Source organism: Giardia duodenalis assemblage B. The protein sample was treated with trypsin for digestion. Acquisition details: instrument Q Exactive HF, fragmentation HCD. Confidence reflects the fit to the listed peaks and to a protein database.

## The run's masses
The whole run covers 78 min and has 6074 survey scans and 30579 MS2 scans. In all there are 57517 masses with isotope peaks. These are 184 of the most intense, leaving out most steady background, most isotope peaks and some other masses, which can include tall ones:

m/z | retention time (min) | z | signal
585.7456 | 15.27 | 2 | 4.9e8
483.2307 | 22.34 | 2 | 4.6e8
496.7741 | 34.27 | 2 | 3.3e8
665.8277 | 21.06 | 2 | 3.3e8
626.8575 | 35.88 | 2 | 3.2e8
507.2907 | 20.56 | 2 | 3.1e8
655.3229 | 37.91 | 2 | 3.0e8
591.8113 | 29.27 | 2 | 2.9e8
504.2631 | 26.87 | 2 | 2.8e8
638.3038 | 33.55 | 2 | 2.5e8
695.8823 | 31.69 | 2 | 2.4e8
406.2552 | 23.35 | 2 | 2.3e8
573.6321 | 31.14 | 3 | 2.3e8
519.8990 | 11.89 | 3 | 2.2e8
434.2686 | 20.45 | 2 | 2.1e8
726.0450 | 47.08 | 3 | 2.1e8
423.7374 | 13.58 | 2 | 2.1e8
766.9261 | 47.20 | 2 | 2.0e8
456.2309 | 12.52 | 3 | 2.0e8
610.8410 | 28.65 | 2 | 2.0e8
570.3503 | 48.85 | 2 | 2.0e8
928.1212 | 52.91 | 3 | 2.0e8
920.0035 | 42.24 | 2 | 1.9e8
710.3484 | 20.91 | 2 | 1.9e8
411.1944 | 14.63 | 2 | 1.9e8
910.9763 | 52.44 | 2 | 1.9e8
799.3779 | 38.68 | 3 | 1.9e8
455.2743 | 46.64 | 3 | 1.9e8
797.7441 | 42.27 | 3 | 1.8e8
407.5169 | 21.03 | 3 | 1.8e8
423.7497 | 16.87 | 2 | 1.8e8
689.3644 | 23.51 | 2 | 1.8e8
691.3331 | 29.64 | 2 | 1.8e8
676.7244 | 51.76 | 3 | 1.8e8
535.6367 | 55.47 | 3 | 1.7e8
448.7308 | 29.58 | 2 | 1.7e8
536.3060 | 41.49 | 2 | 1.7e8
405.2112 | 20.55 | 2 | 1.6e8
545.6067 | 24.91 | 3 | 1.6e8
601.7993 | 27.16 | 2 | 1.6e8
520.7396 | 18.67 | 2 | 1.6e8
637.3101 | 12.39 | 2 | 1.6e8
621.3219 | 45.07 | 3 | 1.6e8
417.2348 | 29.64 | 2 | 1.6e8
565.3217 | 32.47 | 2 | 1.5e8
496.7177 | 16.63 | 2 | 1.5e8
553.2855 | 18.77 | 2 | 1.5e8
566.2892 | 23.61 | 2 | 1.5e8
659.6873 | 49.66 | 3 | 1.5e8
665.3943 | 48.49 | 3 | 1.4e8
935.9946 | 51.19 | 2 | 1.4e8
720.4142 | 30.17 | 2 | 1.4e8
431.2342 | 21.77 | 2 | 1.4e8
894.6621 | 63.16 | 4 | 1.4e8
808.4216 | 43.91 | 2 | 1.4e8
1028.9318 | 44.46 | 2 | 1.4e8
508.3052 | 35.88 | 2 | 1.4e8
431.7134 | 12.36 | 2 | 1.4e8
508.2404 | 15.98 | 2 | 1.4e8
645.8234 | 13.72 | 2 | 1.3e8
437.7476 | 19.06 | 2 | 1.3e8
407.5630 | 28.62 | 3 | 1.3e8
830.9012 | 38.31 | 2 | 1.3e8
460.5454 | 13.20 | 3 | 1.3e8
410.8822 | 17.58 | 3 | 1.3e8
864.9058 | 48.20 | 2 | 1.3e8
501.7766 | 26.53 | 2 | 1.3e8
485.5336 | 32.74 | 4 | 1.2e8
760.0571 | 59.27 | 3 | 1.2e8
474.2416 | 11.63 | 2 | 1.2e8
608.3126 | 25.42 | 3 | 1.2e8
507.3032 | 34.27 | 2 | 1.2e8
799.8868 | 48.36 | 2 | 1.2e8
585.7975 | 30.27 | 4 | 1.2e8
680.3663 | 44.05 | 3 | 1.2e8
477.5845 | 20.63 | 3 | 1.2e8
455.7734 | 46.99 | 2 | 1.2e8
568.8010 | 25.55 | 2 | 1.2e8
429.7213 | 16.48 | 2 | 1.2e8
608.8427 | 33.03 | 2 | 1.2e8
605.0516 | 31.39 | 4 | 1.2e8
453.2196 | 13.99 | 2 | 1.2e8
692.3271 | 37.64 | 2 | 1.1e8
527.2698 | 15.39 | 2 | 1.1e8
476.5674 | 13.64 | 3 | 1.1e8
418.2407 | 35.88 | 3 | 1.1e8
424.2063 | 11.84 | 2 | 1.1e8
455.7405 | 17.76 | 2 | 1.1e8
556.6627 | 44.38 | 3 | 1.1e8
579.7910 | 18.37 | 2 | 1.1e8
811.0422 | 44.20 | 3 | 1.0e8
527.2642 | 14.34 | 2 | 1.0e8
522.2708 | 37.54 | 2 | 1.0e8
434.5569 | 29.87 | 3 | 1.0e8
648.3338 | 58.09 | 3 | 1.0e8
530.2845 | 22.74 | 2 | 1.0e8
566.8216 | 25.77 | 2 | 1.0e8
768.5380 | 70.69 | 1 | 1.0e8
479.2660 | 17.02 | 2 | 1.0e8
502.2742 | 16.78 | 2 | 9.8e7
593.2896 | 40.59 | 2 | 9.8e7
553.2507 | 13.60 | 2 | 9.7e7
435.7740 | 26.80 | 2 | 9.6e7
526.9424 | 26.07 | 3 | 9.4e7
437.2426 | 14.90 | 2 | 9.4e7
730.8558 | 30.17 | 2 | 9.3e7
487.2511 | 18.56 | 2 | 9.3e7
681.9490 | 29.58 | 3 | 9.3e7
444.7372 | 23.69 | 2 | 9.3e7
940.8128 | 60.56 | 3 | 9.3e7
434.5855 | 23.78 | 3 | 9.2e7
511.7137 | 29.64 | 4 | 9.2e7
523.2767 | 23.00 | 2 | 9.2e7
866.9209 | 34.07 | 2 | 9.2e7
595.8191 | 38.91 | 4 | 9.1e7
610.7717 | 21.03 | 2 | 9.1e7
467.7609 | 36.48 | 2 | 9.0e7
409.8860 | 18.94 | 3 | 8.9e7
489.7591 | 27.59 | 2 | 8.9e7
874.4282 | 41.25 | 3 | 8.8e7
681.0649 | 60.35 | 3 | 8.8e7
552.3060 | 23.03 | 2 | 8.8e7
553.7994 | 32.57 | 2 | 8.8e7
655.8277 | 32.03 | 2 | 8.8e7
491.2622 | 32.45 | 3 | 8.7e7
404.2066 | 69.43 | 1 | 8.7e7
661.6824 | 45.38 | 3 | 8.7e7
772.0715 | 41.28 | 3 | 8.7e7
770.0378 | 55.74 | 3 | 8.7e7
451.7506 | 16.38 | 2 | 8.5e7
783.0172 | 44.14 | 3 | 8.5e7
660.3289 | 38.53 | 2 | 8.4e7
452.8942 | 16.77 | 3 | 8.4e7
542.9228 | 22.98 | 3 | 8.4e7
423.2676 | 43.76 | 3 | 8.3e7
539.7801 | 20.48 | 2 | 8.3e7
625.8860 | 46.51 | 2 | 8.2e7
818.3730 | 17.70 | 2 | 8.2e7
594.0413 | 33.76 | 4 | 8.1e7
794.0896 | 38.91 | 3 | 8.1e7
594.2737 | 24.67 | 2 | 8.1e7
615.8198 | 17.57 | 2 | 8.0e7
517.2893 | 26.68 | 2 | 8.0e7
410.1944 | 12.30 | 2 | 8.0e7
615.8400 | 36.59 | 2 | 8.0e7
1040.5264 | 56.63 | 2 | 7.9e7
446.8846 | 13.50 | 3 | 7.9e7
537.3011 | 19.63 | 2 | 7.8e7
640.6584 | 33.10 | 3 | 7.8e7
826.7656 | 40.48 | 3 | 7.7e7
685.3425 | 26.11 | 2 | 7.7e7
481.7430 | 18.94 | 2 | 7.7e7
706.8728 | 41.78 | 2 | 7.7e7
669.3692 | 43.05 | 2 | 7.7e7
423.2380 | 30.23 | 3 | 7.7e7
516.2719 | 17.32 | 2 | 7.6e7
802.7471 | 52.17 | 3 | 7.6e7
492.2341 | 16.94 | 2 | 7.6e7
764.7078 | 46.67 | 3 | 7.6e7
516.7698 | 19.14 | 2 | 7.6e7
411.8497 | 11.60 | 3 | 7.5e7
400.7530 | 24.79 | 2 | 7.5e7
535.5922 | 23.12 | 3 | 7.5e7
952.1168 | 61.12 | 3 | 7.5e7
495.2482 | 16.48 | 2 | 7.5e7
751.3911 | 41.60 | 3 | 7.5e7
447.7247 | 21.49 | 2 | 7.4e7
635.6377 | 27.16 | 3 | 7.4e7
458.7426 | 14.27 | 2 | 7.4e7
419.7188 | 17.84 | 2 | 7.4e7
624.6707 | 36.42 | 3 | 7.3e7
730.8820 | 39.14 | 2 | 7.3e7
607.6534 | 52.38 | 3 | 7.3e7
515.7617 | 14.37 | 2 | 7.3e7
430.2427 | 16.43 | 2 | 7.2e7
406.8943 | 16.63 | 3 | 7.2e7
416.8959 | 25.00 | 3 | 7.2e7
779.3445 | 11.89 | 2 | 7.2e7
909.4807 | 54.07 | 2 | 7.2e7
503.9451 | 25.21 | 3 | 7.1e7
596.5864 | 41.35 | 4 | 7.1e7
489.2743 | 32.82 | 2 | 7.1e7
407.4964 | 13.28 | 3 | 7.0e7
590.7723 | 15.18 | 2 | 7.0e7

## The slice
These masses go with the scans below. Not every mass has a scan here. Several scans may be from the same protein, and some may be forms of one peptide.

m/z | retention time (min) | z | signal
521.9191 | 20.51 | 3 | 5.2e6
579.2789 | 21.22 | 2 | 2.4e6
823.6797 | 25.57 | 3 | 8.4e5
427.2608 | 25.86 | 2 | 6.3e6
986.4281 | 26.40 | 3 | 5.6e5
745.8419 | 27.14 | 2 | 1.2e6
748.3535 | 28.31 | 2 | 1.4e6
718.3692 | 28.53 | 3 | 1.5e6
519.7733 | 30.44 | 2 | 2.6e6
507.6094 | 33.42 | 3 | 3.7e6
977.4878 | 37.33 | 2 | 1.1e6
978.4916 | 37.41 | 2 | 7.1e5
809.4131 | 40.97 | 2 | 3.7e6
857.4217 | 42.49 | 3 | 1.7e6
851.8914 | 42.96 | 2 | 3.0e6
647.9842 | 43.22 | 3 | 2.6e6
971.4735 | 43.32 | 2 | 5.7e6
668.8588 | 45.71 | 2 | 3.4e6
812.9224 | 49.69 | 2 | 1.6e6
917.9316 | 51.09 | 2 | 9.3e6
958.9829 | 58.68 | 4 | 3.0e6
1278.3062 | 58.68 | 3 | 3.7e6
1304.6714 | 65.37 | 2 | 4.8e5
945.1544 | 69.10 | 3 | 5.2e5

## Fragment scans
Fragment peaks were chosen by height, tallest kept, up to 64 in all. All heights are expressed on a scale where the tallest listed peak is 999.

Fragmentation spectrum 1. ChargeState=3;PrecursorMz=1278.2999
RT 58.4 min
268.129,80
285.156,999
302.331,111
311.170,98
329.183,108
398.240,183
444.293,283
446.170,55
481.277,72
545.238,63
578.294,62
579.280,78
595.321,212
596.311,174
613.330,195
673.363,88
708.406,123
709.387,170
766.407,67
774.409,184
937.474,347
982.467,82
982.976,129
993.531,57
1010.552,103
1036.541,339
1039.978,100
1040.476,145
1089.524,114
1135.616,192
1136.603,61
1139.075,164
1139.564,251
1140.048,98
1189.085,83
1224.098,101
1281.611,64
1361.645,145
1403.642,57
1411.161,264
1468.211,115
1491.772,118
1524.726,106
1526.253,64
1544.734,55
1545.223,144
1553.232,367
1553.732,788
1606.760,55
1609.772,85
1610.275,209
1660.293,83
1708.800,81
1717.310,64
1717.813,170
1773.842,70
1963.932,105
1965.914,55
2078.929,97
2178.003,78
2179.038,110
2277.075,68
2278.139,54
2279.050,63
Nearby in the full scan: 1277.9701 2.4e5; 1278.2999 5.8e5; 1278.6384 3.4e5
Peptide matches:
- NAVLNTIGNIVC[Carbamidomethyl]DAVVVDNNEDNNKVVYTNDAVVR selected as M+2 (98%)
Matched peaks:
m/z 268.13: b3-NH3
m/z 285.16: b3
m/z 398.24: b4
m/z 444.29: y4
m/z 446.17: internal VC[Carbamidomethyl]DA
m/z 595.32: b6-H2O
m/z 596.31: b6-NH3
m/z 613.33: b6
m/z 673.36: y6
m/z 708.41: b7-H2O
m/z 709.39: b7-NH3
m/z 766.41: b8-NH3
m/z 774.41: y7
m/z 937.47: y8
m/z 982.47: y17++
m/z 982.98: y17++ 13C
m/z 993.53: b10-NH3
m/z 1010.55: b10
m/z 1036.54: y9
m/z 1039.98: y18++
m/z 1040.48: y18++ 13C
m/z 1089.52: y19++
m/z 1135.62: y10
m/z 1139.08: y20++
m/z 1224.10: y22++
m/z 1281.61: y23++
m/z 1361.65: y24++
m/z 1411.16: y25++
m/z 1491.77: y13
m/z 1524.73: y27++
m/z 1544.73: y28-NH3++
m/z 1545.22: y28-NH3++ 13C
m/z 1553.23: y28++
m/z 1553.73: y28++ 13C
m/z 1609.77: y29++
m/z 1610.28: y29++ 13C
m/z 1660.29: y30++
m/z 1708.80: y31-NH3++
m/z 1717.31: y31++
m/z 1717.81: y15-H2O
m/z 1773.84: y32++
m/z 1963.93: y17
m/z 2078.93: y18
m/z 2178.00: y19
m/z 2277.08: y20

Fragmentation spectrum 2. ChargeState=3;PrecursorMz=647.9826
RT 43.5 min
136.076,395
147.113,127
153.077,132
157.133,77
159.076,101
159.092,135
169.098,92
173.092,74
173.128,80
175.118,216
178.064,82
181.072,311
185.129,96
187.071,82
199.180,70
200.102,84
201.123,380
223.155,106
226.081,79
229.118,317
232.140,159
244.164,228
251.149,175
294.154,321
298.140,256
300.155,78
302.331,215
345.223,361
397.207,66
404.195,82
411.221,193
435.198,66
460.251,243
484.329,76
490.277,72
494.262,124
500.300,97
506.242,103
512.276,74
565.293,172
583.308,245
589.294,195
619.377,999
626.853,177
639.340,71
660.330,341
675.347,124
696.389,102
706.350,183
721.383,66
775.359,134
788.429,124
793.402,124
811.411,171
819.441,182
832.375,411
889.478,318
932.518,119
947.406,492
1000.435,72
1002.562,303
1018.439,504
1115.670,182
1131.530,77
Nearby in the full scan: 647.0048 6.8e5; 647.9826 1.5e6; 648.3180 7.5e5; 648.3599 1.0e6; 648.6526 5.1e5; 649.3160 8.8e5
Peptide matches:
- VEPAELTAIADGDAEDIGR (99%)
Matched peaks:
m/z 175.12: y1
m/z 201.12: a2
m/z 229.12: b2
m/z 232.14: y2
m/z 298.14: internal EPA
m/z 300.16: internal IAD
m/z 345.22: y3
m/z 397.21: b4
m/z 411.22: internal PAEL
m/z 460.25: y4
m/z 583.31: internal PAELTA
m/z 589.29: y5
m/z 639.34: b6
m/z 660.33: y6
m/z 775.36: y7
m/z 793.40: b8-H2O
m/z 811.41: b8
m/z 832.38: y8
m/z 947.41: y9
m/z 1000.44: y10-H2O
m/z 1018.44: y10
m/z 1131.53: y11

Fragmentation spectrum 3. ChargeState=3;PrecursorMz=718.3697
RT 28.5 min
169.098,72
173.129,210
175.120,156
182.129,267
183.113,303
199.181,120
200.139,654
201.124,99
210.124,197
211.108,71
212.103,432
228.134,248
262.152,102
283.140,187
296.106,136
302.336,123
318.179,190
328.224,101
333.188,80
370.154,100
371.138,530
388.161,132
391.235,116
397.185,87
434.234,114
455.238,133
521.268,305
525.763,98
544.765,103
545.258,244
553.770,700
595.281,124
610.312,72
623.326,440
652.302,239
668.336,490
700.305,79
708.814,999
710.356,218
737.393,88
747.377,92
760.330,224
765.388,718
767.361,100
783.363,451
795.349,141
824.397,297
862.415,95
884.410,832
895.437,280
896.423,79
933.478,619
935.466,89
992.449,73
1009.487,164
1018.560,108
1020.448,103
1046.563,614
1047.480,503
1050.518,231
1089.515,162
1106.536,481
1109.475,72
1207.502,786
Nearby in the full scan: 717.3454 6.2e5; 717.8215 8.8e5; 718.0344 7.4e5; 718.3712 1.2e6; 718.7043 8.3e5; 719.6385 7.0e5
Peptide matches:
- TVDAAHGLPALPNANSPAHGGGK selected as M+1 (99%)
Matched peaks:
m/z 173.13: a2
m/z 183.11: b2-H2O
m/z 201.12: b2
m/z 283.14: internal PNA
m/z 318.18: y4
m/z 397.19: internal PNAN
m/z 455.24: y5
m/z 544.77: y12-H2O++
m/z 545.26: y12-NH3++
m/z 553.77: y12++
m/z 595.28: b6
m/z 610.31: y13++
m/z 623.33: y7
m/z 652.30: b7
m/z 710.36: y8
m/z 737.39: a8
m/z 747.38: b8-H2O
m/z 765.39: b8
m/z 824.40: y9
m/z 895.44: y10
m/z 933.48: b10
m/z 992.45: y11-NH3
m/z 1009.49: y11
m/z 1046.56: b11
m/z 1089.52: y12-NH3
m/z 1106.54: y12

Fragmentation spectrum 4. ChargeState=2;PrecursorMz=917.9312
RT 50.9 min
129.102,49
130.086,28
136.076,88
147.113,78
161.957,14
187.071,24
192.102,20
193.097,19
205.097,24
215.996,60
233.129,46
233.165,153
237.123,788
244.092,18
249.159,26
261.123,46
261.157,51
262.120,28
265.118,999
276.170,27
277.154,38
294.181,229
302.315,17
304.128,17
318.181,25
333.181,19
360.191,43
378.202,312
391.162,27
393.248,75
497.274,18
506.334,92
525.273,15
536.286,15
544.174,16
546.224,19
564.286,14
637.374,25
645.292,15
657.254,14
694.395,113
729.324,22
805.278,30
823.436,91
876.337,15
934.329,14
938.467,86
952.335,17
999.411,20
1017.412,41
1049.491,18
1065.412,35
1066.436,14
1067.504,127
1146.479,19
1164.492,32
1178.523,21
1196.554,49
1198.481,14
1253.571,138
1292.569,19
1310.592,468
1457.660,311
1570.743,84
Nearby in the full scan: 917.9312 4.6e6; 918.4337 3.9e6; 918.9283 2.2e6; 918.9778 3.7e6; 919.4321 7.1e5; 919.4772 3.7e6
Peptide matches:
- TYLFGGEEDEGMLVFK (99%)
Matched peaks:
m/z 129.10: y1-H2O
m/z 130.09: y1-NH3
m/z 136.08: imm Y
m/z 147.11: y1
m/z 187.07: internal GE
m/z 205.10: internal FG
m/z 237.12: a2
m/z 244.09: internal GGE
m/z 262.12: internal FGG
m/z 265.12: b2
m/z 276.17: y2-H2O
m/z 277.15: y2-NH3
m/z 294.18: y2
m/z 318.18: internal LFG
m/z 360.19: b3-H2O
m/z 378.20: b3
m/z 391.16: internal FGGE
m/z 393.25: y3
m/z 497.27: a4
m/z 506.33: y4
m/z 525.27: b4
m/z 564.29: b5-H2O
m/z 637.37: y5
m/z 694.40: y6
m/z 823.44: y7
m/z 938.47: y8
m/z 1049.49: y9-H2O
m/z 1067.50: y9
m/z 1196.55: y10
m/z 1198.48: b11
m/z 1253.57: y11
m/z 1310.59: y12
m/z 1457.66: y13
m/z 1570.74: y14

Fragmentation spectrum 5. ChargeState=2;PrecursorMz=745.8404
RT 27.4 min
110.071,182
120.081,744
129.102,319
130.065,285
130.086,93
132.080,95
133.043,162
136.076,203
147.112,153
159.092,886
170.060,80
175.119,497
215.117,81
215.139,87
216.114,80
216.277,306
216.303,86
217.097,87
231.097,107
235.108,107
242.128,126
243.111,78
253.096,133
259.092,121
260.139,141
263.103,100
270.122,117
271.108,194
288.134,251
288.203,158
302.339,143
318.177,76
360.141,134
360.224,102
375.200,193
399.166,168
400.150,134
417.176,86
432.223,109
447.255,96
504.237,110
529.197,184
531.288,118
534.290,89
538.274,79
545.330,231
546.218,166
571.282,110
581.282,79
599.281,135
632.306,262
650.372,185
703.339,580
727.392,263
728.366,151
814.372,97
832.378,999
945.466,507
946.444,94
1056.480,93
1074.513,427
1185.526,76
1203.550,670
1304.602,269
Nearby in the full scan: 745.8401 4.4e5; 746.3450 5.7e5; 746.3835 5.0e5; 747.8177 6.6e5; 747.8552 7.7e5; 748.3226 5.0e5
Peptide matches:
- WTEEIEAQEAER (99%)
Matched peaks:
m/z 159.09: imm W
m/z 175.12: y1
m/z 231.10: internal TE
m/z 259.09: internal EE
m/z 260.14: a2
m/z 270.12: b2-H2O
m/z 288.13: b2
m/z 360.14: internal TEE
m/z 375.20: y3
m/z 399.17: b3-H2O
m/z 417.18: b3
m/z 504.24: y4
m/z 546.22: b4
m/z 632.31: y5
m/z 703.34: y6
m/z 814.37: y7-H2O
m/z 832.38: y7
m/z 945.47: y8
m/z 1056.48: y9-H2O
m/z 1074.51: y9
m/z 1185.53: y10-H2O
m/z 1203.55: y10
m/z 1304.60: y11

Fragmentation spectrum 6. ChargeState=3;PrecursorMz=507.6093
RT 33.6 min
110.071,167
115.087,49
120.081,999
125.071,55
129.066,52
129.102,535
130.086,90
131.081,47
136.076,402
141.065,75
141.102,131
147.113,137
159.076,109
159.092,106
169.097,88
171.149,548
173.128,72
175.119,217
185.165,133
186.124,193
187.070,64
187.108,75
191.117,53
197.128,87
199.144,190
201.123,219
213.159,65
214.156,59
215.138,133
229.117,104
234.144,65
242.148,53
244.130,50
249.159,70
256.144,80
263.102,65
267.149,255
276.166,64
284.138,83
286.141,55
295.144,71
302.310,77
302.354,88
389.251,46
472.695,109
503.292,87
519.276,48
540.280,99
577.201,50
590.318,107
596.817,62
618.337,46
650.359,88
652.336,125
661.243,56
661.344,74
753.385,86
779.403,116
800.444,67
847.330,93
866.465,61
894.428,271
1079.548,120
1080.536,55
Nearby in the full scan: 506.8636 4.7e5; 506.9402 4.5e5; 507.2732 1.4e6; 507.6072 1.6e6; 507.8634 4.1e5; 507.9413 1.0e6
Peptide matches:
- VVELGKDEFNTLR selected as M+1 (90%)
Matched peaks:
m/z 120.08: imm F
m/z 171.15: a2
m/z 175.12: y1
m/z 186.12: y3-H2O++
m/z 199.14: b2
m/z 389.25: y3
m/z 503.29: y4
m/z 540.28: y9++
m/z 596.82: y10++
m/z 650.36: y5
m/z 652.34: y11-H2O++
m/z 661.34: y11++
m/z 779.40: y6
m/z 894.43: y7
m/z 1079.55: y9

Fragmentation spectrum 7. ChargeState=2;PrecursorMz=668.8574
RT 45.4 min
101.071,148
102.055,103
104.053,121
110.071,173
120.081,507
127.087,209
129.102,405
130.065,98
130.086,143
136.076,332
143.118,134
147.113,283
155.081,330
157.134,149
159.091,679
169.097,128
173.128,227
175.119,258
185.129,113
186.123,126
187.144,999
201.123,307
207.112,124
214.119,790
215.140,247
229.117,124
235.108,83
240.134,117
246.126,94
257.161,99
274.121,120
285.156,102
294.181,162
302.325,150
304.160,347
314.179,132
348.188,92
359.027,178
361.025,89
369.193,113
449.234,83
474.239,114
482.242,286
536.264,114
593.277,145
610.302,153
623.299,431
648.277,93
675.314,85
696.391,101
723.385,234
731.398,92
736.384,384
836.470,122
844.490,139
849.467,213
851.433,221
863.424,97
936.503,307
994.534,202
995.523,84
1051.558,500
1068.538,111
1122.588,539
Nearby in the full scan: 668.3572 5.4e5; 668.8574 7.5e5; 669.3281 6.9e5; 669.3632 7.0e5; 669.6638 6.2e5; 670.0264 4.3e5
Peptide matches:
- TIWSLLSSTNSK (99%)
Protein: EH domain binding protein epsin 2 (QR46_1178, A0A132NXL9)
Matched peaks:
m/z 129.10: y1-H2O
m/z 130.09: y1-NH3
m/z 147.11: y1
m/z 159.09: imm W
m/z 187.14: a2
m/z 215.14: b2
m/z 348.19: y3
m/z 449.23: y4
m/z 536.26: y5
m/z 623.30: y6
m/z 736.38: y7
m/z 849.47: y8
m/z 936.50: y9
m/z 1122.59: y10

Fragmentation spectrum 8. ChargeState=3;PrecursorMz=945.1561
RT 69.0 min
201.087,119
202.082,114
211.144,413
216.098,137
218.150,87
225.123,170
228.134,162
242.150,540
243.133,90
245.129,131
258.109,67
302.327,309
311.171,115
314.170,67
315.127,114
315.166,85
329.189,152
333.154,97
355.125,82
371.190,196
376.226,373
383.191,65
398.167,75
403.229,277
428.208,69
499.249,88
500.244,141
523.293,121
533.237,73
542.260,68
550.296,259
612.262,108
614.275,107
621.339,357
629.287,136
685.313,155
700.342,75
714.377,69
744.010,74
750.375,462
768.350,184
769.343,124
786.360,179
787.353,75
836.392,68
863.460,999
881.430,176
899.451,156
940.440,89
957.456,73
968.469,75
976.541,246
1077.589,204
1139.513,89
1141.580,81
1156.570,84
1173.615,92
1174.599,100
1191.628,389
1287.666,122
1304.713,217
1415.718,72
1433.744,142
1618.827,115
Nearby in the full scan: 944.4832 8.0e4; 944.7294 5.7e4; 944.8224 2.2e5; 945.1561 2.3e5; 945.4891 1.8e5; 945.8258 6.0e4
Peptide matches: no reliable match

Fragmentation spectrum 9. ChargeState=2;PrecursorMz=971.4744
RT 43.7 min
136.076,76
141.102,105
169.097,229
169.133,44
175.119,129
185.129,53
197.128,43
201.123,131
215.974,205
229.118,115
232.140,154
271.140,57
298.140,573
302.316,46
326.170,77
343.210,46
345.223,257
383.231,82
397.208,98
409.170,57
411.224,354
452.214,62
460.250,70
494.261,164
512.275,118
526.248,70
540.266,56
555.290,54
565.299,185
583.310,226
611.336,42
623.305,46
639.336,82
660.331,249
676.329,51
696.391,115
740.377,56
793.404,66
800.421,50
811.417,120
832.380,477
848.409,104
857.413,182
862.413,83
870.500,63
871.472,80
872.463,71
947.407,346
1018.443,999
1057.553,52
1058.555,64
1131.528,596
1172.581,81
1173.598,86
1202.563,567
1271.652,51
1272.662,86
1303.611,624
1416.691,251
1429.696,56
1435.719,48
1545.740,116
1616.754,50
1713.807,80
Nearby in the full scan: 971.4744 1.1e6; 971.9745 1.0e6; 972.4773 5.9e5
Same neutral mass as scan 2, in a different charge state and at about the same time. Recurring here: that scan's y2, y3, y4, y6, y8, y9, y10 and y11.
Peptide matches:
- VEPAELTAIADGDAEDIGR (99%)
Matched peaks:
m/z 141.10: internal PA-CO
m/z 169.10: internal PA
m/z 175.12: y1
m/z 185.13: internal AI
m/z 201.12: a2
m/z 229.12: b2
m/z 232.14: y2
m/z 298.14: internal EPA
m/z 326.17: b3
m/z 345.22: y3
m/z 397.21: b4
m/z 411.22: internal PAEL
m/z 460.25: y4
m/z 526.25: b5
m/z 583.31: internal PAELTA
m/z 611.34: a6
m/z 639.34: b6
m/z 660.33: y6
m/z 740.38: b7
m/z 793.40: b8-H2O
m/z 811.42: b8
m/z 832.38: y8
m/z 848.41: y17-H2O++
m/z 857.41: y17++
m/z 947.41: y9
m/z 1018.44: y10
m/z 1131.53: y11
m/z 1202.56: y12
m/z 1303.61: y13
m/z 1416.69: y14
m/z 1545.74: y15
m/z 1713.81: y17

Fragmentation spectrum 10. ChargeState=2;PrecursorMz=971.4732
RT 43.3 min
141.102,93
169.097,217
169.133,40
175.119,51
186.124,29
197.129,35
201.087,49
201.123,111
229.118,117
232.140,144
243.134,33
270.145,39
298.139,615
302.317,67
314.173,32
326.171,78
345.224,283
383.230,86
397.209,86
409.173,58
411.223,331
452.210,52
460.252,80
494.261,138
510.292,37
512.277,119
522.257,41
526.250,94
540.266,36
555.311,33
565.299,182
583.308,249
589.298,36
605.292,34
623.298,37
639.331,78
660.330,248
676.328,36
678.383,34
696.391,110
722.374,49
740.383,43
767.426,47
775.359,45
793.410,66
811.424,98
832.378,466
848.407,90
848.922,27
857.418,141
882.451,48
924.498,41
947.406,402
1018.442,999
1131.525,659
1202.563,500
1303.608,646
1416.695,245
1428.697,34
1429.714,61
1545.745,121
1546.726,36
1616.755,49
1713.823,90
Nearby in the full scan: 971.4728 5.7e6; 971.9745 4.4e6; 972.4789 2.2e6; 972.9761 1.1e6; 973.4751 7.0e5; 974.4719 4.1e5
The same precursor as scan 9 and at about the same time. Recurring here: that scan's y10, y11, y12, y13, y14, y15, y17 and y17++.
Peptide matches:
- VEPAELTAIADGDAEDIGR (99%)
Matched peaks:
m/z 141.10: internal PA-CO
m/z 169.10: internal PA
m/z 175.12: y1
m/z 201.09: internal AE
m/z 201.12: a2
m/z 229.12: b2
m/z 232.14: y2
m/z 243.13: internal EL
m/z 298.14: internal EPA
m/z 314.17: internal AEL
m/z 326.17: b3
m/z 345.22: y3
m/z 397.21: b4
m/z 411.22: internal PAEL
m/z 460.25: y4
m/z 526.25: b5
m/z 583.31: internal PAELTA
m/z 589.30: y5
m/z 639.33: b6
m/z 660.33: y6
m/z 722.37: b7-H2O
m/z 740.38: b7
m/z 775.36: y7
m/z 793.41: b8-H2O
m/z 811.42: b8
m/z 832.38: y8
m/z 848.41: y17-H2O++
m/z 857.42: y17++
m/z 924.50: b9
m/z 947.41: y9
m/z 1018.44: y10
m/z 1131.53: y11
m/z 1202.56: y12
m/z 1303.61: y13
m/z 1416.70: y14
m/z 1545.75: y15
m/z 1713.82: y17

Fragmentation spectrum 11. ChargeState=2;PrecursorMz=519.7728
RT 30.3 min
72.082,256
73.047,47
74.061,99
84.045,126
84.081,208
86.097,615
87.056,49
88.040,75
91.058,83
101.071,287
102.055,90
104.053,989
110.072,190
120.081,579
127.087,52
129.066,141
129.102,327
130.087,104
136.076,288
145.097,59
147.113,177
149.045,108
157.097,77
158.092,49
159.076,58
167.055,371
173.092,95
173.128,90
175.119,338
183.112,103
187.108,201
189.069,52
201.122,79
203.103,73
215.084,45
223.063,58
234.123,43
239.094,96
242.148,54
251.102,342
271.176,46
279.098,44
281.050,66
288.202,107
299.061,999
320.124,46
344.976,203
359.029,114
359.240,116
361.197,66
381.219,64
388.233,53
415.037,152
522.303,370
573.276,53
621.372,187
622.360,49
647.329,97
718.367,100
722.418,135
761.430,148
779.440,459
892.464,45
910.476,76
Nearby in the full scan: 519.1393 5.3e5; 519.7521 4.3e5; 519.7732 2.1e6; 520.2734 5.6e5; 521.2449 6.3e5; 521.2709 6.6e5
Peptide matches:
- GAMGTVYALR (99%)
Matched peaks:
m/z 72.08: imm V
m/z 74.06: imm T
m/z 86.10: imm L/I
m/z 101.07: a2
m/z 104.05: imm M
m/z 129.07: b2
m/z 136.08: imm Y
m/z 158.09: y1-NH3
m/z 159.08: internal GT
m/z 173.13: internal TV-CO
m/z 175.12: y1
m/z 183.11: internal TV-H2O
m/z 189.07: internal MG
m/z 201.12: internal TV
m/z 271.18: y2-NH3
m/z 288.20: y2
m/z 359.24: y3
m/z 381.22: y7-H2O++
m/z 522.30: y4
m/z 621.37: y5
m/z 722.42: y6
m/z 761.43: y7-H2O
m/z 779.44: y7
m/z 892.46: y8-H2O
m/z 910.48: y8

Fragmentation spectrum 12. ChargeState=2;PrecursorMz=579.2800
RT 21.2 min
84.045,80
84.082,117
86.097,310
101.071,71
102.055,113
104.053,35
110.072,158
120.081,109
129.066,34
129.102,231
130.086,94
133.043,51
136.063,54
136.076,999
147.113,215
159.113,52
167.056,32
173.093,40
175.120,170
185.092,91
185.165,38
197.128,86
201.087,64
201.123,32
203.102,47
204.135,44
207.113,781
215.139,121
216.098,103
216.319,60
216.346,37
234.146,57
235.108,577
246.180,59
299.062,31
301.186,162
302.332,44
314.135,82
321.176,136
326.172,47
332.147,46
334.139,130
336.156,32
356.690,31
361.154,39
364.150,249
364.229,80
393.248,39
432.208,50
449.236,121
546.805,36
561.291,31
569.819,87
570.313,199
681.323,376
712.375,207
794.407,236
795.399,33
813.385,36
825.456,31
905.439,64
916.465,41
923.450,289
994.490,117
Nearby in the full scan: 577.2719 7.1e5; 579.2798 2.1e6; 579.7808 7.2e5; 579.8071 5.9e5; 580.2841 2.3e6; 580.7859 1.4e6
Peptide matches:
- YAEITMQSSK (99%)
Matched peaks:
m/z 84.05: imm E-H2O
m/z 84.08: imm K-NH3
m/z 86.10: imm L/I
m/z 101.07: imm Q
m/z 102.06: imm E
m/z 104.05: imm M
m/z 129.10: y1-H2O
m/z 130.09: y1-NH3
m/z 136.08: imm Y
m/z 147.11: y1
m/z 173.09: internal AE-CO
m/z 197.13: internal IT-H2O
m/z 201.09: internal AE
m/z 207.11: a2
m/z 215.14: internal IT
m/z 216.10: internal QS
m/z 234.15: y2
m/z 235.11: b2
m/z 321.18: y3
m/z 336.16: a3
m/z 361.15: internal TMQ
m/z 364.15: b3
m/z 432.21: y4-NH3
m/z 449.24: y4
m/z 681.32: y6
m/z 794.41: y7
m/z 905.44: y8-H2O
m/z 923.45: y8
m/z 994.49: y9

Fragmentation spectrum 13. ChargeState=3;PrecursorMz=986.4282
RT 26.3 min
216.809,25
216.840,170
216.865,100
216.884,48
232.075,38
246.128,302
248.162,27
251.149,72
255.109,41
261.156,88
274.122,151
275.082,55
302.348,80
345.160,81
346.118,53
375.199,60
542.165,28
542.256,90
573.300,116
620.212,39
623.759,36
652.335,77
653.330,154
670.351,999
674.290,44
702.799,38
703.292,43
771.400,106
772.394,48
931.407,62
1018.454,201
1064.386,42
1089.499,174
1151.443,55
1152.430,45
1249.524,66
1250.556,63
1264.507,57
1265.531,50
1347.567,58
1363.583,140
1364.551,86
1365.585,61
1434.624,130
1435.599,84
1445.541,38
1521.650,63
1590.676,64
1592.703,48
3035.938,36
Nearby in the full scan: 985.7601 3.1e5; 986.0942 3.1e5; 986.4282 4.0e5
Peptide matches:
- C[Carbamidomethyl]IAC[Carbamidomethyl]DKSDGGSITGVANC[Carbamidomethyl]ASC[Carbamidomethyl]TPPTNNK selected as M+2 (95%)
- C[Carbamidomethyl]IAC[Carbamidomethyl]DKSDGGSITGVAN[Deamidated]C[Carbamidomethyl]ASC[Carbamidomethyl]TPPTNNK selected as M+1 (5%)
Deamidation and a 13C precursor both add about 1 Da.
Matched peaks (top candidate):
m/z 232.08: internal AC[Carbamidomethyl]
m/z 246.13: a2
m/z 261.16: y2
m/z 274.12: b2
m/z 275.08: internal NC[Carbamidomethyl]
m/z 345.16: b3
m/z 346.12: internal ANC[Carbamidomethyl]
m/z 375.20: y3
m/z 573.30: y5
m/z 620.21: b5
m/z 623.76: b12-H2O++
m/z 652.34: y6-H2O
m/z 653.33: y6-NH3
m/z 670.35: y6
m/z 674.29: b13-H2O++
m/z 702.80: b14-H2O++
m/z 703.29: b14-NH3++
m/z 771.40: y7
m/z 1018.45: y9
m/z 1089.50: y10
m/z 1151.44: b11
m/z 1249.52: y11
m/z 1347.57: b13-H2O
m/z 1363.58: y12
m/z 1365.59: b13
m/z 1434.62: y13
m/z 1521.65: b15
m/z 1590.68: y15
m/z 1592.70: b16

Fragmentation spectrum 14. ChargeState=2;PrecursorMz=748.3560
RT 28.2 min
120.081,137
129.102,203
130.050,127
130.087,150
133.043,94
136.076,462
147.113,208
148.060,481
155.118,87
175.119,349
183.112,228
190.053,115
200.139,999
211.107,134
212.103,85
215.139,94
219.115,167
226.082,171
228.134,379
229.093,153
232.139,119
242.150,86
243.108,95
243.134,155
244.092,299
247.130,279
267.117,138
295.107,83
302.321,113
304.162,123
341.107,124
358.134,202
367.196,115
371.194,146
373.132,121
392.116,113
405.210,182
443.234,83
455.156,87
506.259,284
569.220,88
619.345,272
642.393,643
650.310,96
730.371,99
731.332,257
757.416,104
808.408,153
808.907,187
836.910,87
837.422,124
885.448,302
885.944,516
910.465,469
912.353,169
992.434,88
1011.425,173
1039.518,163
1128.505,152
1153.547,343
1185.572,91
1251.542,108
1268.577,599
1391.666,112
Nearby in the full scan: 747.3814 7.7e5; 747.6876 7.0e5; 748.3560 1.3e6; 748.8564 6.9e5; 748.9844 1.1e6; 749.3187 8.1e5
Peptide matches:
- NLDNEYQLTTER (99%)
Matched peaks:
m/z 136.08: imm Y
m/z 175.12: y1
m/z 200.14: a2
m/z 211.11: b2-NH3
m/z 228.13: b2
m/z 304.16: y2
m/z 405.21: y3
m/z 506.26: y4
m/z 569.22: b5-NH3
m/z 619.35: y5
m/z 730.37: y6-NH3
m/z 910.47: y7
m/z 1039.52: y8
m/z 1153.55: y9
m/z 1251.54: y10-NH3
m/z 1268.58: y10

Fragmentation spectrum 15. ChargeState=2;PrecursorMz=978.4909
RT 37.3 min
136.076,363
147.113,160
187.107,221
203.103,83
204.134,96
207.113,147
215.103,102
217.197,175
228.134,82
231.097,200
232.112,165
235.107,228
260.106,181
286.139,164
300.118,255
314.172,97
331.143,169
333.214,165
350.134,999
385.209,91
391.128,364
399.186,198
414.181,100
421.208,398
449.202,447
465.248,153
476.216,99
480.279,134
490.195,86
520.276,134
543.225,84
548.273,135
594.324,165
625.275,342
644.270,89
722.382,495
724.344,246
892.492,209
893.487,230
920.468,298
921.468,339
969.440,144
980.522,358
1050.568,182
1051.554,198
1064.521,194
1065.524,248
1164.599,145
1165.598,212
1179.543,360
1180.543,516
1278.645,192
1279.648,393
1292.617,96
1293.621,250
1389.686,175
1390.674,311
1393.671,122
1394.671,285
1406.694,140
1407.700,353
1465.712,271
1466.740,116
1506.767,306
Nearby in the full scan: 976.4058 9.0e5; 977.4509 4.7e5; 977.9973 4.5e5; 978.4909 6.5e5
Peptide matches:
- YADVVQNNASGIGANFSVK selected as M+2 (95%)
Protein: EH domain binding protein epsin 2 (QR46_1178, A0A132NXL9)
Matched peaks:
m/z 136.08: imm Y
m/z 147.11: y1
m/z 207.11: a2
m/z 228.13: internal GIG
m/z 235.11: b2
m/z 286.14: internal ADV
m/z 314.17: internal DVV
m/z 333.21: y3
m/z 350.13: b3
m/z 385.21: internal ADVV
m/z 421.21: a4
m/z 449.20: b4
m/z 480.28: y4
m/z 520.28: a5
m/z 548.27: b5
m/z 594.32: y5
m/z 722.38: y7
m/z 892.49: y9
m/z 1050.57: y11
m/z 1164.60: y12
m/z 1165.60: y12 13C
m/z 1278.65: y13
m/z 1279.65: y13 13C
m/z 1389.69: y14-NH3
m/z 1406.69: y14
m/z 1407.70: y14 13C

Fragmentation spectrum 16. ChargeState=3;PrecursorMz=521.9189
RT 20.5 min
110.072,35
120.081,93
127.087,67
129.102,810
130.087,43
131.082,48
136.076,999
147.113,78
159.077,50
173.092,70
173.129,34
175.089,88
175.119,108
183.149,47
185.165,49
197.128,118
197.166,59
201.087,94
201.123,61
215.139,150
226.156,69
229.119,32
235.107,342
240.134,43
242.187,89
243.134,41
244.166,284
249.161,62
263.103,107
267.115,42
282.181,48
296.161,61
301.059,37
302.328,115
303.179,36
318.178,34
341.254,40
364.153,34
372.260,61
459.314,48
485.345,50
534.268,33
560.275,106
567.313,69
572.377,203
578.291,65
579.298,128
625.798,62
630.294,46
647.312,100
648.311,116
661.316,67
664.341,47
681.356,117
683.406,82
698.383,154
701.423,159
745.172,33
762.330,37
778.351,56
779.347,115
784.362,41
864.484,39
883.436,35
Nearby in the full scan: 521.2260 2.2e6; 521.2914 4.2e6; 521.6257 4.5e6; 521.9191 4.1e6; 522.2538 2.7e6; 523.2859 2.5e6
Peptide matches:
- ELAMSDDIDDKRR (90%)
Protein: EH domain binding protein epsin 2 (QR46_1178, A0A132NXL9)
Matched peaks:
m/z 175.12: y1
m/z 215.14: a2
m/z 243.13: b2
m/z 296.16: b3-H2O
m/z 459.31: y3
m/z 560.28: y9++
m/z 625.80: y10++
m/z 661.32: y11++
Probably co-isolated: KIVENNYESLKPK, charge 3, m/z 521.29; its peaks: y1 147.11, b2 242.19, y2 244.17, b3 341.25, y3 372.26, y4 485.35, y5 572.38, b6 698.38, y6 701.42, y7 864.48

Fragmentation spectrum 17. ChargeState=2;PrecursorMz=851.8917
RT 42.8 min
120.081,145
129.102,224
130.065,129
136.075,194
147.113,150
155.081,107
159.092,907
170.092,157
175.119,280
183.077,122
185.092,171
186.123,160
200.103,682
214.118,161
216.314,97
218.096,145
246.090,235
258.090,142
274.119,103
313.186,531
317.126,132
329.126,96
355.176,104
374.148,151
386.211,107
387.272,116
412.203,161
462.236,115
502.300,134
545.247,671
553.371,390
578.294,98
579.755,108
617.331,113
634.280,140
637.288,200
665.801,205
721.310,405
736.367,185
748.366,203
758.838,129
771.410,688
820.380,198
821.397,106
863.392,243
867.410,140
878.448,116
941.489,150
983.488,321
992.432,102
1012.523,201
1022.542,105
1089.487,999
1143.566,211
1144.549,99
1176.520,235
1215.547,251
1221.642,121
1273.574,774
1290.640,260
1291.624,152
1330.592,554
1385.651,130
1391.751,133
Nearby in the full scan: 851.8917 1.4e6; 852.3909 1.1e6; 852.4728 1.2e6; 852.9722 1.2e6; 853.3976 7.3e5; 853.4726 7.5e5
Peptide matches:
- VSWGPSPEDMDDIVR (99%)
Protein: EH domain binding protein epsin 2 (QR46_1178, A0A132NXL9)
Matched peaks:
m/z 155.08: internal GP
m/z 159.09: imm W
m/z 175.12: y1
m/z 185.09: internal PS
m/z 274.12: internal SW
m/z 355.18: b3-H2O
m/z 387.27: y3
m/z 502.30: y4
m/z 545.25: y9++
m/z 579.76: y10-H2O++
m/z 617.33: y5
m/z 637.29: y11++
m/z 665.80: y12++
m/z 748.37: y6
m/z 758.84: y13++
m/z 863.39: y7
m/z 992.43: y8
m/z 1089.49: y9
m/z 1176.52: y10
m/z 1273.57: y11
m/z 1330.59: y12
Probably co-isolated: AQLVFMANNC[Carbamidomethyl]PPLVK, charge 2, m/z 851.44; its peaks: y1 147.11, b2 200.10, b3 313.19, y5 553.37, y8 941.49, y9 1012.52, y10 1143.57, y11 1290.64

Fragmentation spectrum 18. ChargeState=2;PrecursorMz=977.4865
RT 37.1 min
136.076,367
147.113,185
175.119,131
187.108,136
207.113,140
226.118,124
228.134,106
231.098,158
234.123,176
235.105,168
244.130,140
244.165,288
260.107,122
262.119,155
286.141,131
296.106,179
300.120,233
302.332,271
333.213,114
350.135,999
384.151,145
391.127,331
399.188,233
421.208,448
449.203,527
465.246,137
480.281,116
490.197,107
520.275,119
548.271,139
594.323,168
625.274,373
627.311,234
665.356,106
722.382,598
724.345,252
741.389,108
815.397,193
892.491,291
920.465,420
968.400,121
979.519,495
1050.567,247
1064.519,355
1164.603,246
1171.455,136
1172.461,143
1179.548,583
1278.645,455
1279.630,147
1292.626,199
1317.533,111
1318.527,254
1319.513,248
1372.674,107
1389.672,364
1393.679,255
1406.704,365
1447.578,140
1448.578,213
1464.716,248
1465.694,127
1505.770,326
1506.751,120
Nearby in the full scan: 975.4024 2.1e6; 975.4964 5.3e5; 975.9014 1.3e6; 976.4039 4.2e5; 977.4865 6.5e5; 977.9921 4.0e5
Peptide matches:
- YADVVQNNASGIGANFSVK (99%)
Protein: EH domain binding protein epsin 2 (QR46_1178, A0A132NXL9)
Matched peaks:
m/z 136.08: imm Y
m/z 147.11: y1
m/z 187.11: internal SV
m/z 207.11: a2
m/z 228.13: internal VQ
m/z 234.12: internal NF-CO
m/z 235.11: b2
m/z 262.12: internal NF
m/z 286.14: internal ADV
m/z 333.21: y3
m/z 350.14: b3
m/z 421.21: a4
m/z 449.20: b4
m/z 480.28: y4
m/z 520.28: a5
m/z 548.27: b5
m/z 594.32: y5
m/z 665.36: y6
m/z 722.38: y7
m/z 892.49: y9
m/z 979.52: y10
m/z 1050.57: y11
m/z 1164.60: y12
m/z 1278.65: y13
m/z 1389.67: y14-NH3
m/z 1406.70: y14
m/z 1505.77: y15

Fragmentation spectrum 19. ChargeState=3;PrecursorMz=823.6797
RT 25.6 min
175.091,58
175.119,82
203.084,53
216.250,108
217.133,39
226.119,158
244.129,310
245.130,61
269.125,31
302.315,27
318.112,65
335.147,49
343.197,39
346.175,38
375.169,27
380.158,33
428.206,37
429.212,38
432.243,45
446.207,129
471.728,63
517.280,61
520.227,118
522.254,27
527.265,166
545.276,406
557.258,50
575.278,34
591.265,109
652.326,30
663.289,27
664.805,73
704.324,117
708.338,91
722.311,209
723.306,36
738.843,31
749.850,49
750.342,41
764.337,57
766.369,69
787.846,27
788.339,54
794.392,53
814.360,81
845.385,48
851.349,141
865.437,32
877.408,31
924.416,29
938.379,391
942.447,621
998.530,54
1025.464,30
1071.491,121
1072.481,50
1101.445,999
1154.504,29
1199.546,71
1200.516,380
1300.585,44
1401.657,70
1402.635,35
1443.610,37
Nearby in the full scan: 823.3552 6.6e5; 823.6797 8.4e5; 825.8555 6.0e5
Peptide matches:
- C[Carbamidomethyl]TSTAPPDC[Carbamidomethyl]PIENC[Carbamidomethyl]KVC[Carbamidomethyl]SEDK selected as M+1 (25%)
Matched peaks:
m/z 244.13: y2-H2O
m/z 1154.50: y20++
m/z 1200.52: b11
m/z 1443.61: b13

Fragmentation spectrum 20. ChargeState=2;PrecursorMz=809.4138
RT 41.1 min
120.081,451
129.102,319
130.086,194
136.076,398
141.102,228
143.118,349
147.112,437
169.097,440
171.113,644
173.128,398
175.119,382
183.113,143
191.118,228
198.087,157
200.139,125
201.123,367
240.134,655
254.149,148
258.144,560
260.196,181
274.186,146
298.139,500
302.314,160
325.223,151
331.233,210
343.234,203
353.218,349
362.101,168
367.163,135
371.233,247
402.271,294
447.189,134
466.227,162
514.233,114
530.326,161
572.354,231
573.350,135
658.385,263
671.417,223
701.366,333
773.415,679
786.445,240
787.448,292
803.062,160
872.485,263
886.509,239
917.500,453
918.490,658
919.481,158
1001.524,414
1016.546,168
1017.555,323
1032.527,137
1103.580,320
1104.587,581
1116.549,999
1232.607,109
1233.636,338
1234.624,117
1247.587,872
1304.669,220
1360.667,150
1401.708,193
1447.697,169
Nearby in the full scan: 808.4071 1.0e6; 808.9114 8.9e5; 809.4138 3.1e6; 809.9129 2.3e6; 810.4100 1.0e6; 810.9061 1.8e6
Peptide matches:
- VASLMDDIDQQAAIK (99%)
Matched peaks:
m/z 129.10: y1-H2O
m/z 130.09: y1-NH3
m/z 143.12: a2
m/z 147.11: y1
m/z 171.11: b2
m/z 173.13: internal SL-CO
m/z 183.11: internal SL-H2O
m/z 201.12: internal SL
m/z 240.13: b3-H2O
m/z 258.14: b3
m/z 260.20: y2
m/z 331.23: y3
m/z 343.23: a4
m/z 353.22: b4-H2O
m/z 362.10: internal MDD
m/z 371.23: b4
m/z 402.27: y4
m/z 447.19: internal SLMD
m/z 530.33: y5
m/z 658.39: y6
m/z 773.42: y7
m/z 886.51: y8
m/z 1001.52: y9
m/z 1116.55: y10
m/z 1247.59: y11
m/z 1360.67: y12
m/z 1447.70: y13

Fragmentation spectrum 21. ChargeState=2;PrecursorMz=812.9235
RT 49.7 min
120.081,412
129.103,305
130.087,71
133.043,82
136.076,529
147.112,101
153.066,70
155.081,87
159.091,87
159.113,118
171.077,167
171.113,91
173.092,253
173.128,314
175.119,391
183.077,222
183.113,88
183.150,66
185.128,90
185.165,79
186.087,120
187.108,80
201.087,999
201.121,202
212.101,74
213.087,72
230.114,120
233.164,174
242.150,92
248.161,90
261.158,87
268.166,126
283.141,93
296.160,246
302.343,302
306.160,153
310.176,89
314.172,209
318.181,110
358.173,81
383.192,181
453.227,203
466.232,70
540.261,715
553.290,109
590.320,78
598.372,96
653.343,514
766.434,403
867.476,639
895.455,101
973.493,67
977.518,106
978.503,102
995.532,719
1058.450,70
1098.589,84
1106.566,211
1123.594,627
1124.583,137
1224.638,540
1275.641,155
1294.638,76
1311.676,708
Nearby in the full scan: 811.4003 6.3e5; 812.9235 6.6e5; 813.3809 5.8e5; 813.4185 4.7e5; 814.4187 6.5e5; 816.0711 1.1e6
Peptide matches:
- EALSTQQTLLSFMR (99%)
Protein: Prefoldin subunit (QR46_1514, A0A132NWL9)
Matched peaks:
m/z 120.08: imm F
m/z 173.09: a2
m/z 175.12: y1
m/z 183.08: b2-H2O
m/z 185.13: internal AL
m/z 201.09: b2
m/z 212.10: internal TQ-H2O
m/z 230.11: internal TQ
m/z 296.16: b3-H2O
m/z 306.16: y2
m/z 314.17: b3
m/z 358.17: internal TQQ
m/z 383.19: b4-H2O
m/z 453.23: y3
m/z 540.26: y4
m/z 553.29: y9-H2O++
m/z 653.34: y5
m/z 766.43: y6
m/z 867.48: y7
m/z 977.52: y8-H2O
m/z 978.50: y8-NH3
m/z 995.53: y8
m/z 1106.57: y9-NH3
m/z 1123.59: y9
m/z 1224.64: y10
m/z 1294.64: y11-NH3
m/z 1311.68: y11

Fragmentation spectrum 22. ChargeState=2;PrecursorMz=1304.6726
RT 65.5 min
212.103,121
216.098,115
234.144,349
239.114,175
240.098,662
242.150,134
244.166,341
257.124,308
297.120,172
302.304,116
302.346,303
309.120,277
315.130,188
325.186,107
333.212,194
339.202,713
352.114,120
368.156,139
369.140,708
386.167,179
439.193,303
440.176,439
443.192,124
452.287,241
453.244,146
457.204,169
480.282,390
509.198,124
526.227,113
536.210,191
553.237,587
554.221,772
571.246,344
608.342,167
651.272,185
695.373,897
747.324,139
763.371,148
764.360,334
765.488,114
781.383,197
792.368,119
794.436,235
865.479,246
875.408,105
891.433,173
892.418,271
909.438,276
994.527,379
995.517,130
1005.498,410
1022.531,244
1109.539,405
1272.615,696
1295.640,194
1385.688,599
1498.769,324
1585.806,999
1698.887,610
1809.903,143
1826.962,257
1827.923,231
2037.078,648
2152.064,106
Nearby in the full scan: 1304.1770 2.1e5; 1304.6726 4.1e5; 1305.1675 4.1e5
Peptide matches:
- QQEANPLQISLLYDEAVSQFVSK selected as M+1 (99%)
Matched peaks:
m/z 212.10: internal NP
m/z 216.10: internal SQ
m/z 234.14: y2
m/z 239.11: b2-H2O
m/z 240.10: b2-NH3
m/z 242.15: internal LQ
m/z 257.12: b2
m/z 297.12: internal EAN-H2O
m/z 315.13: internal EAN
m/z 325.19: internal NPL
m/z 333.21: y3
m/z 339.20: internal PLQ
m/z 368.16: b3-H2O
m/z 369.14: b3-NH3
m/z 386.17: b3
m/z 439.19: b4-H2O
m/z 440.18: b4-NH3
m/z 443.19: internal QEAN
m/z 452.29: internal PLQI
m/z 453.24: internal NPLQ
m/z 457.20: b4
m/z 480.28: y4
m/z 553.24: b5-H2O
m/z 554.22: b5-NH3
m/z 571.25: b5
m/z 608.34: y5
m/z 651.27: b6-NH3
m/z 695.37: y6
m/z 763.37: b7-H2O
m/z 764.36: b7-NH3
m/z 781.38: b7
m/z 794.44: y7
m/z 865.48: y8
m/z 891.43: b8-H2O
m/z 892.42: b8-NH3
m/z 909.44: b8
m/z 994.53: y9
m/z 1005.50: b9-NH3
m/z 1022.53: b9
m/z 1109.54: b10
m/z 1272.62: y11
m/z 1295.64: precursor-NH3++
m/z 1385.69: y12
m/z 1498.77: b13
m/z 1585.81: y14
m/z 1698.89: y15
m/z 1809.90: y16-NH3
m/z 1826.96: y16
m/z 2037.08: y18

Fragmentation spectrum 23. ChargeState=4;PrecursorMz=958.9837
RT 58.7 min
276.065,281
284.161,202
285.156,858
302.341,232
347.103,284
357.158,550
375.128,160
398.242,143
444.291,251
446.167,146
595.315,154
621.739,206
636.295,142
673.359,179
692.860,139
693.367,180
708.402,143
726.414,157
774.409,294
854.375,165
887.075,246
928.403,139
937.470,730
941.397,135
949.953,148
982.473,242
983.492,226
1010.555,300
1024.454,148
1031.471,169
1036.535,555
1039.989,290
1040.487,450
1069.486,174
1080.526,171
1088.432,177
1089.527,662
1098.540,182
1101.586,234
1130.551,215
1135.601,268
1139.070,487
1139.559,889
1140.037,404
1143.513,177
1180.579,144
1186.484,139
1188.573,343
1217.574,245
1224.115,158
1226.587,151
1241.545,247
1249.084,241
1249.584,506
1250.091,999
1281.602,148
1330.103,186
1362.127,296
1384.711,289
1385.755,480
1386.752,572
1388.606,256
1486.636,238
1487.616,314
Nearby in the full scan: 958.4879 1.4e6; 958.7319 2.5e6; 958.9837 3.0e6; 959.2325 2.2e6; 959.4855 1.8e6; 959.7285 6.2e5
Peptide matches:
- NAVLNTIGNIVC[Carbamidomethyl]DAVVVDNNEDNNKVVYTNDAVVR selected as M+2 (99%)
Matched peaks:
m/z 285.16: b3
m/z 347.10: internal C[Carbamidomethyl]DA
m/z 398.24: b4
m/z 444.29: y4
m/z 446.17: internal VC[Carbamidomethyl]DA
m/z 595.32: b6-H2O
m/z 673.36: y6
m/z 708.40: b7-H2O
m/z 726.41: b7
m/z 774.41: y7
m/z 937.47: y8
m/z 982.47: y17++
m/z 1010.56: b10
m/z 1031.47: y18-NH3++
m/z 1036.54: y9
m/z 1039.99: y18++
m/z 1040.49: y18++ 13C
m/z 1080.53: y19-H2O++
m/z 1089.53: y19++
m/z 1130.55: y20-NH3++
m/z 1135.60: y10
m/z 1139.07: y20++
m/z 1188.57: y21++
m/z 1224.12: y22++
m/z 1281.60: y23++
m/z 1384.71: b13

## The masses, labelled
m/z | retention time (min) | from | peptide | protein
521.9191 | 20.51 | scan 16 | ELAMSDDIDDKRR | EH domain binding protein epsin 2 (A0A132NXL9)
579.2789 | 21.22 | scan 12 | YAEITMQSSK | -
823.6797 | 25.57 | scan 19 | C[Carbamidomethyl]TSTAPPDC[Carbamidomethyl]PIENC[Carbamidomethyl]KVC[Carbamidomethyl]SEDK selected as M+1 (only a guess) | -
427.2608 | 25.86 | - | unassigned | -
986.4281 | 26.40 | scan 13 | C[Carbamidomethyl]IAC[Carbamidomethyl]DKSDGGSITGVANC[Carbamidomethyl]ASC[Carbamidomethyl]TPPTNNK selected as M+2 | -
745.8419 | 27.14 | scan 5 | WTEEIEAQEAER | -
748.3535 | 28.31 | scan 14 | NLDNEYQLTTER | -
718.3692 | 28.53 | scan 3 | TVDAAHGLPALPNANSPAHGGGK selected as M+1 | -
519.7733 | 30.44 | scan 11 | GAMGTVYALR | -
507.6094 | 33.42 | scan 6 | VVELGKDEFNTLR selected as M+1 | -
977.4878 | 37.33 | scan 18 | YADVVQNNASGIGANFSVK | EH domain binding protein epsin 2 (A0A132NXL9)
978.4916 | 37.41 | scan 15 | YADVVQNNASGIGANFSVK selected as M+2 | EH domain binding protein epsin 2 (A0A132NXL9)
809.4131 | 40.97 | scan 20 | VASLMDDIDQQAAIK | -
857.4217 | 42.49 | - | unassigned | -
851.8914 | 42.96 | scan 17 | VSWGPSPEDMDDIVR | EH domain binding protein epsin 2 (A0A132NXL9)
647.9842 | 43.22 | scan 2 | VEPAELTAIADGDAEDIGR | -
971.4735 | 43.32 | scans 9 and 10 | VEPAELTAIADGDAEDIGR | -
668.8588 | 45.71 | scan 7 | TIWSLLSSTNSK | EH domain binding protein epsin 2 (A0A132NXL9)
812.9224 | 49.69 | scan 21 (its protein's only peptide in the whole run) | EALSTQQTLLSFMR | Prefoldin subunit (A0A132NWL9) (rests on one peptide)
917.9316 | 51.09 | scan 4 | TYLFGGEEDEGMLVFK | -
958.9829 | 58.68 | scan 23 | NAVLNTIGNIVC[Carbamidomethyl]DAVVVDNNEDNNKVVYTNDAVVR selected as M+2 | -
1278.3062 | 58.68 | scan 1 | NAVLNTIGNIVC[Carbamidomethyl]DAVVVDNNEDNNKVVYTNDAVVR selected as M+2 | -
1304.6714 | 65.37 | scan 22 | QQEANPLQISLLYDEAVSQFVSK selected as M+1 | -
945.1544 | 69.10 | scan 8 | unassigned | -

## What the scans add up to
- Scans 7, 15, 16, 17 and 18: 4 peptides of EH domain binding protein epsin 2 (QR46_1178, A0A132NXL9). These scans cover residues 36-50, 64-75, 138-150 and 159-177 of its 411 residues.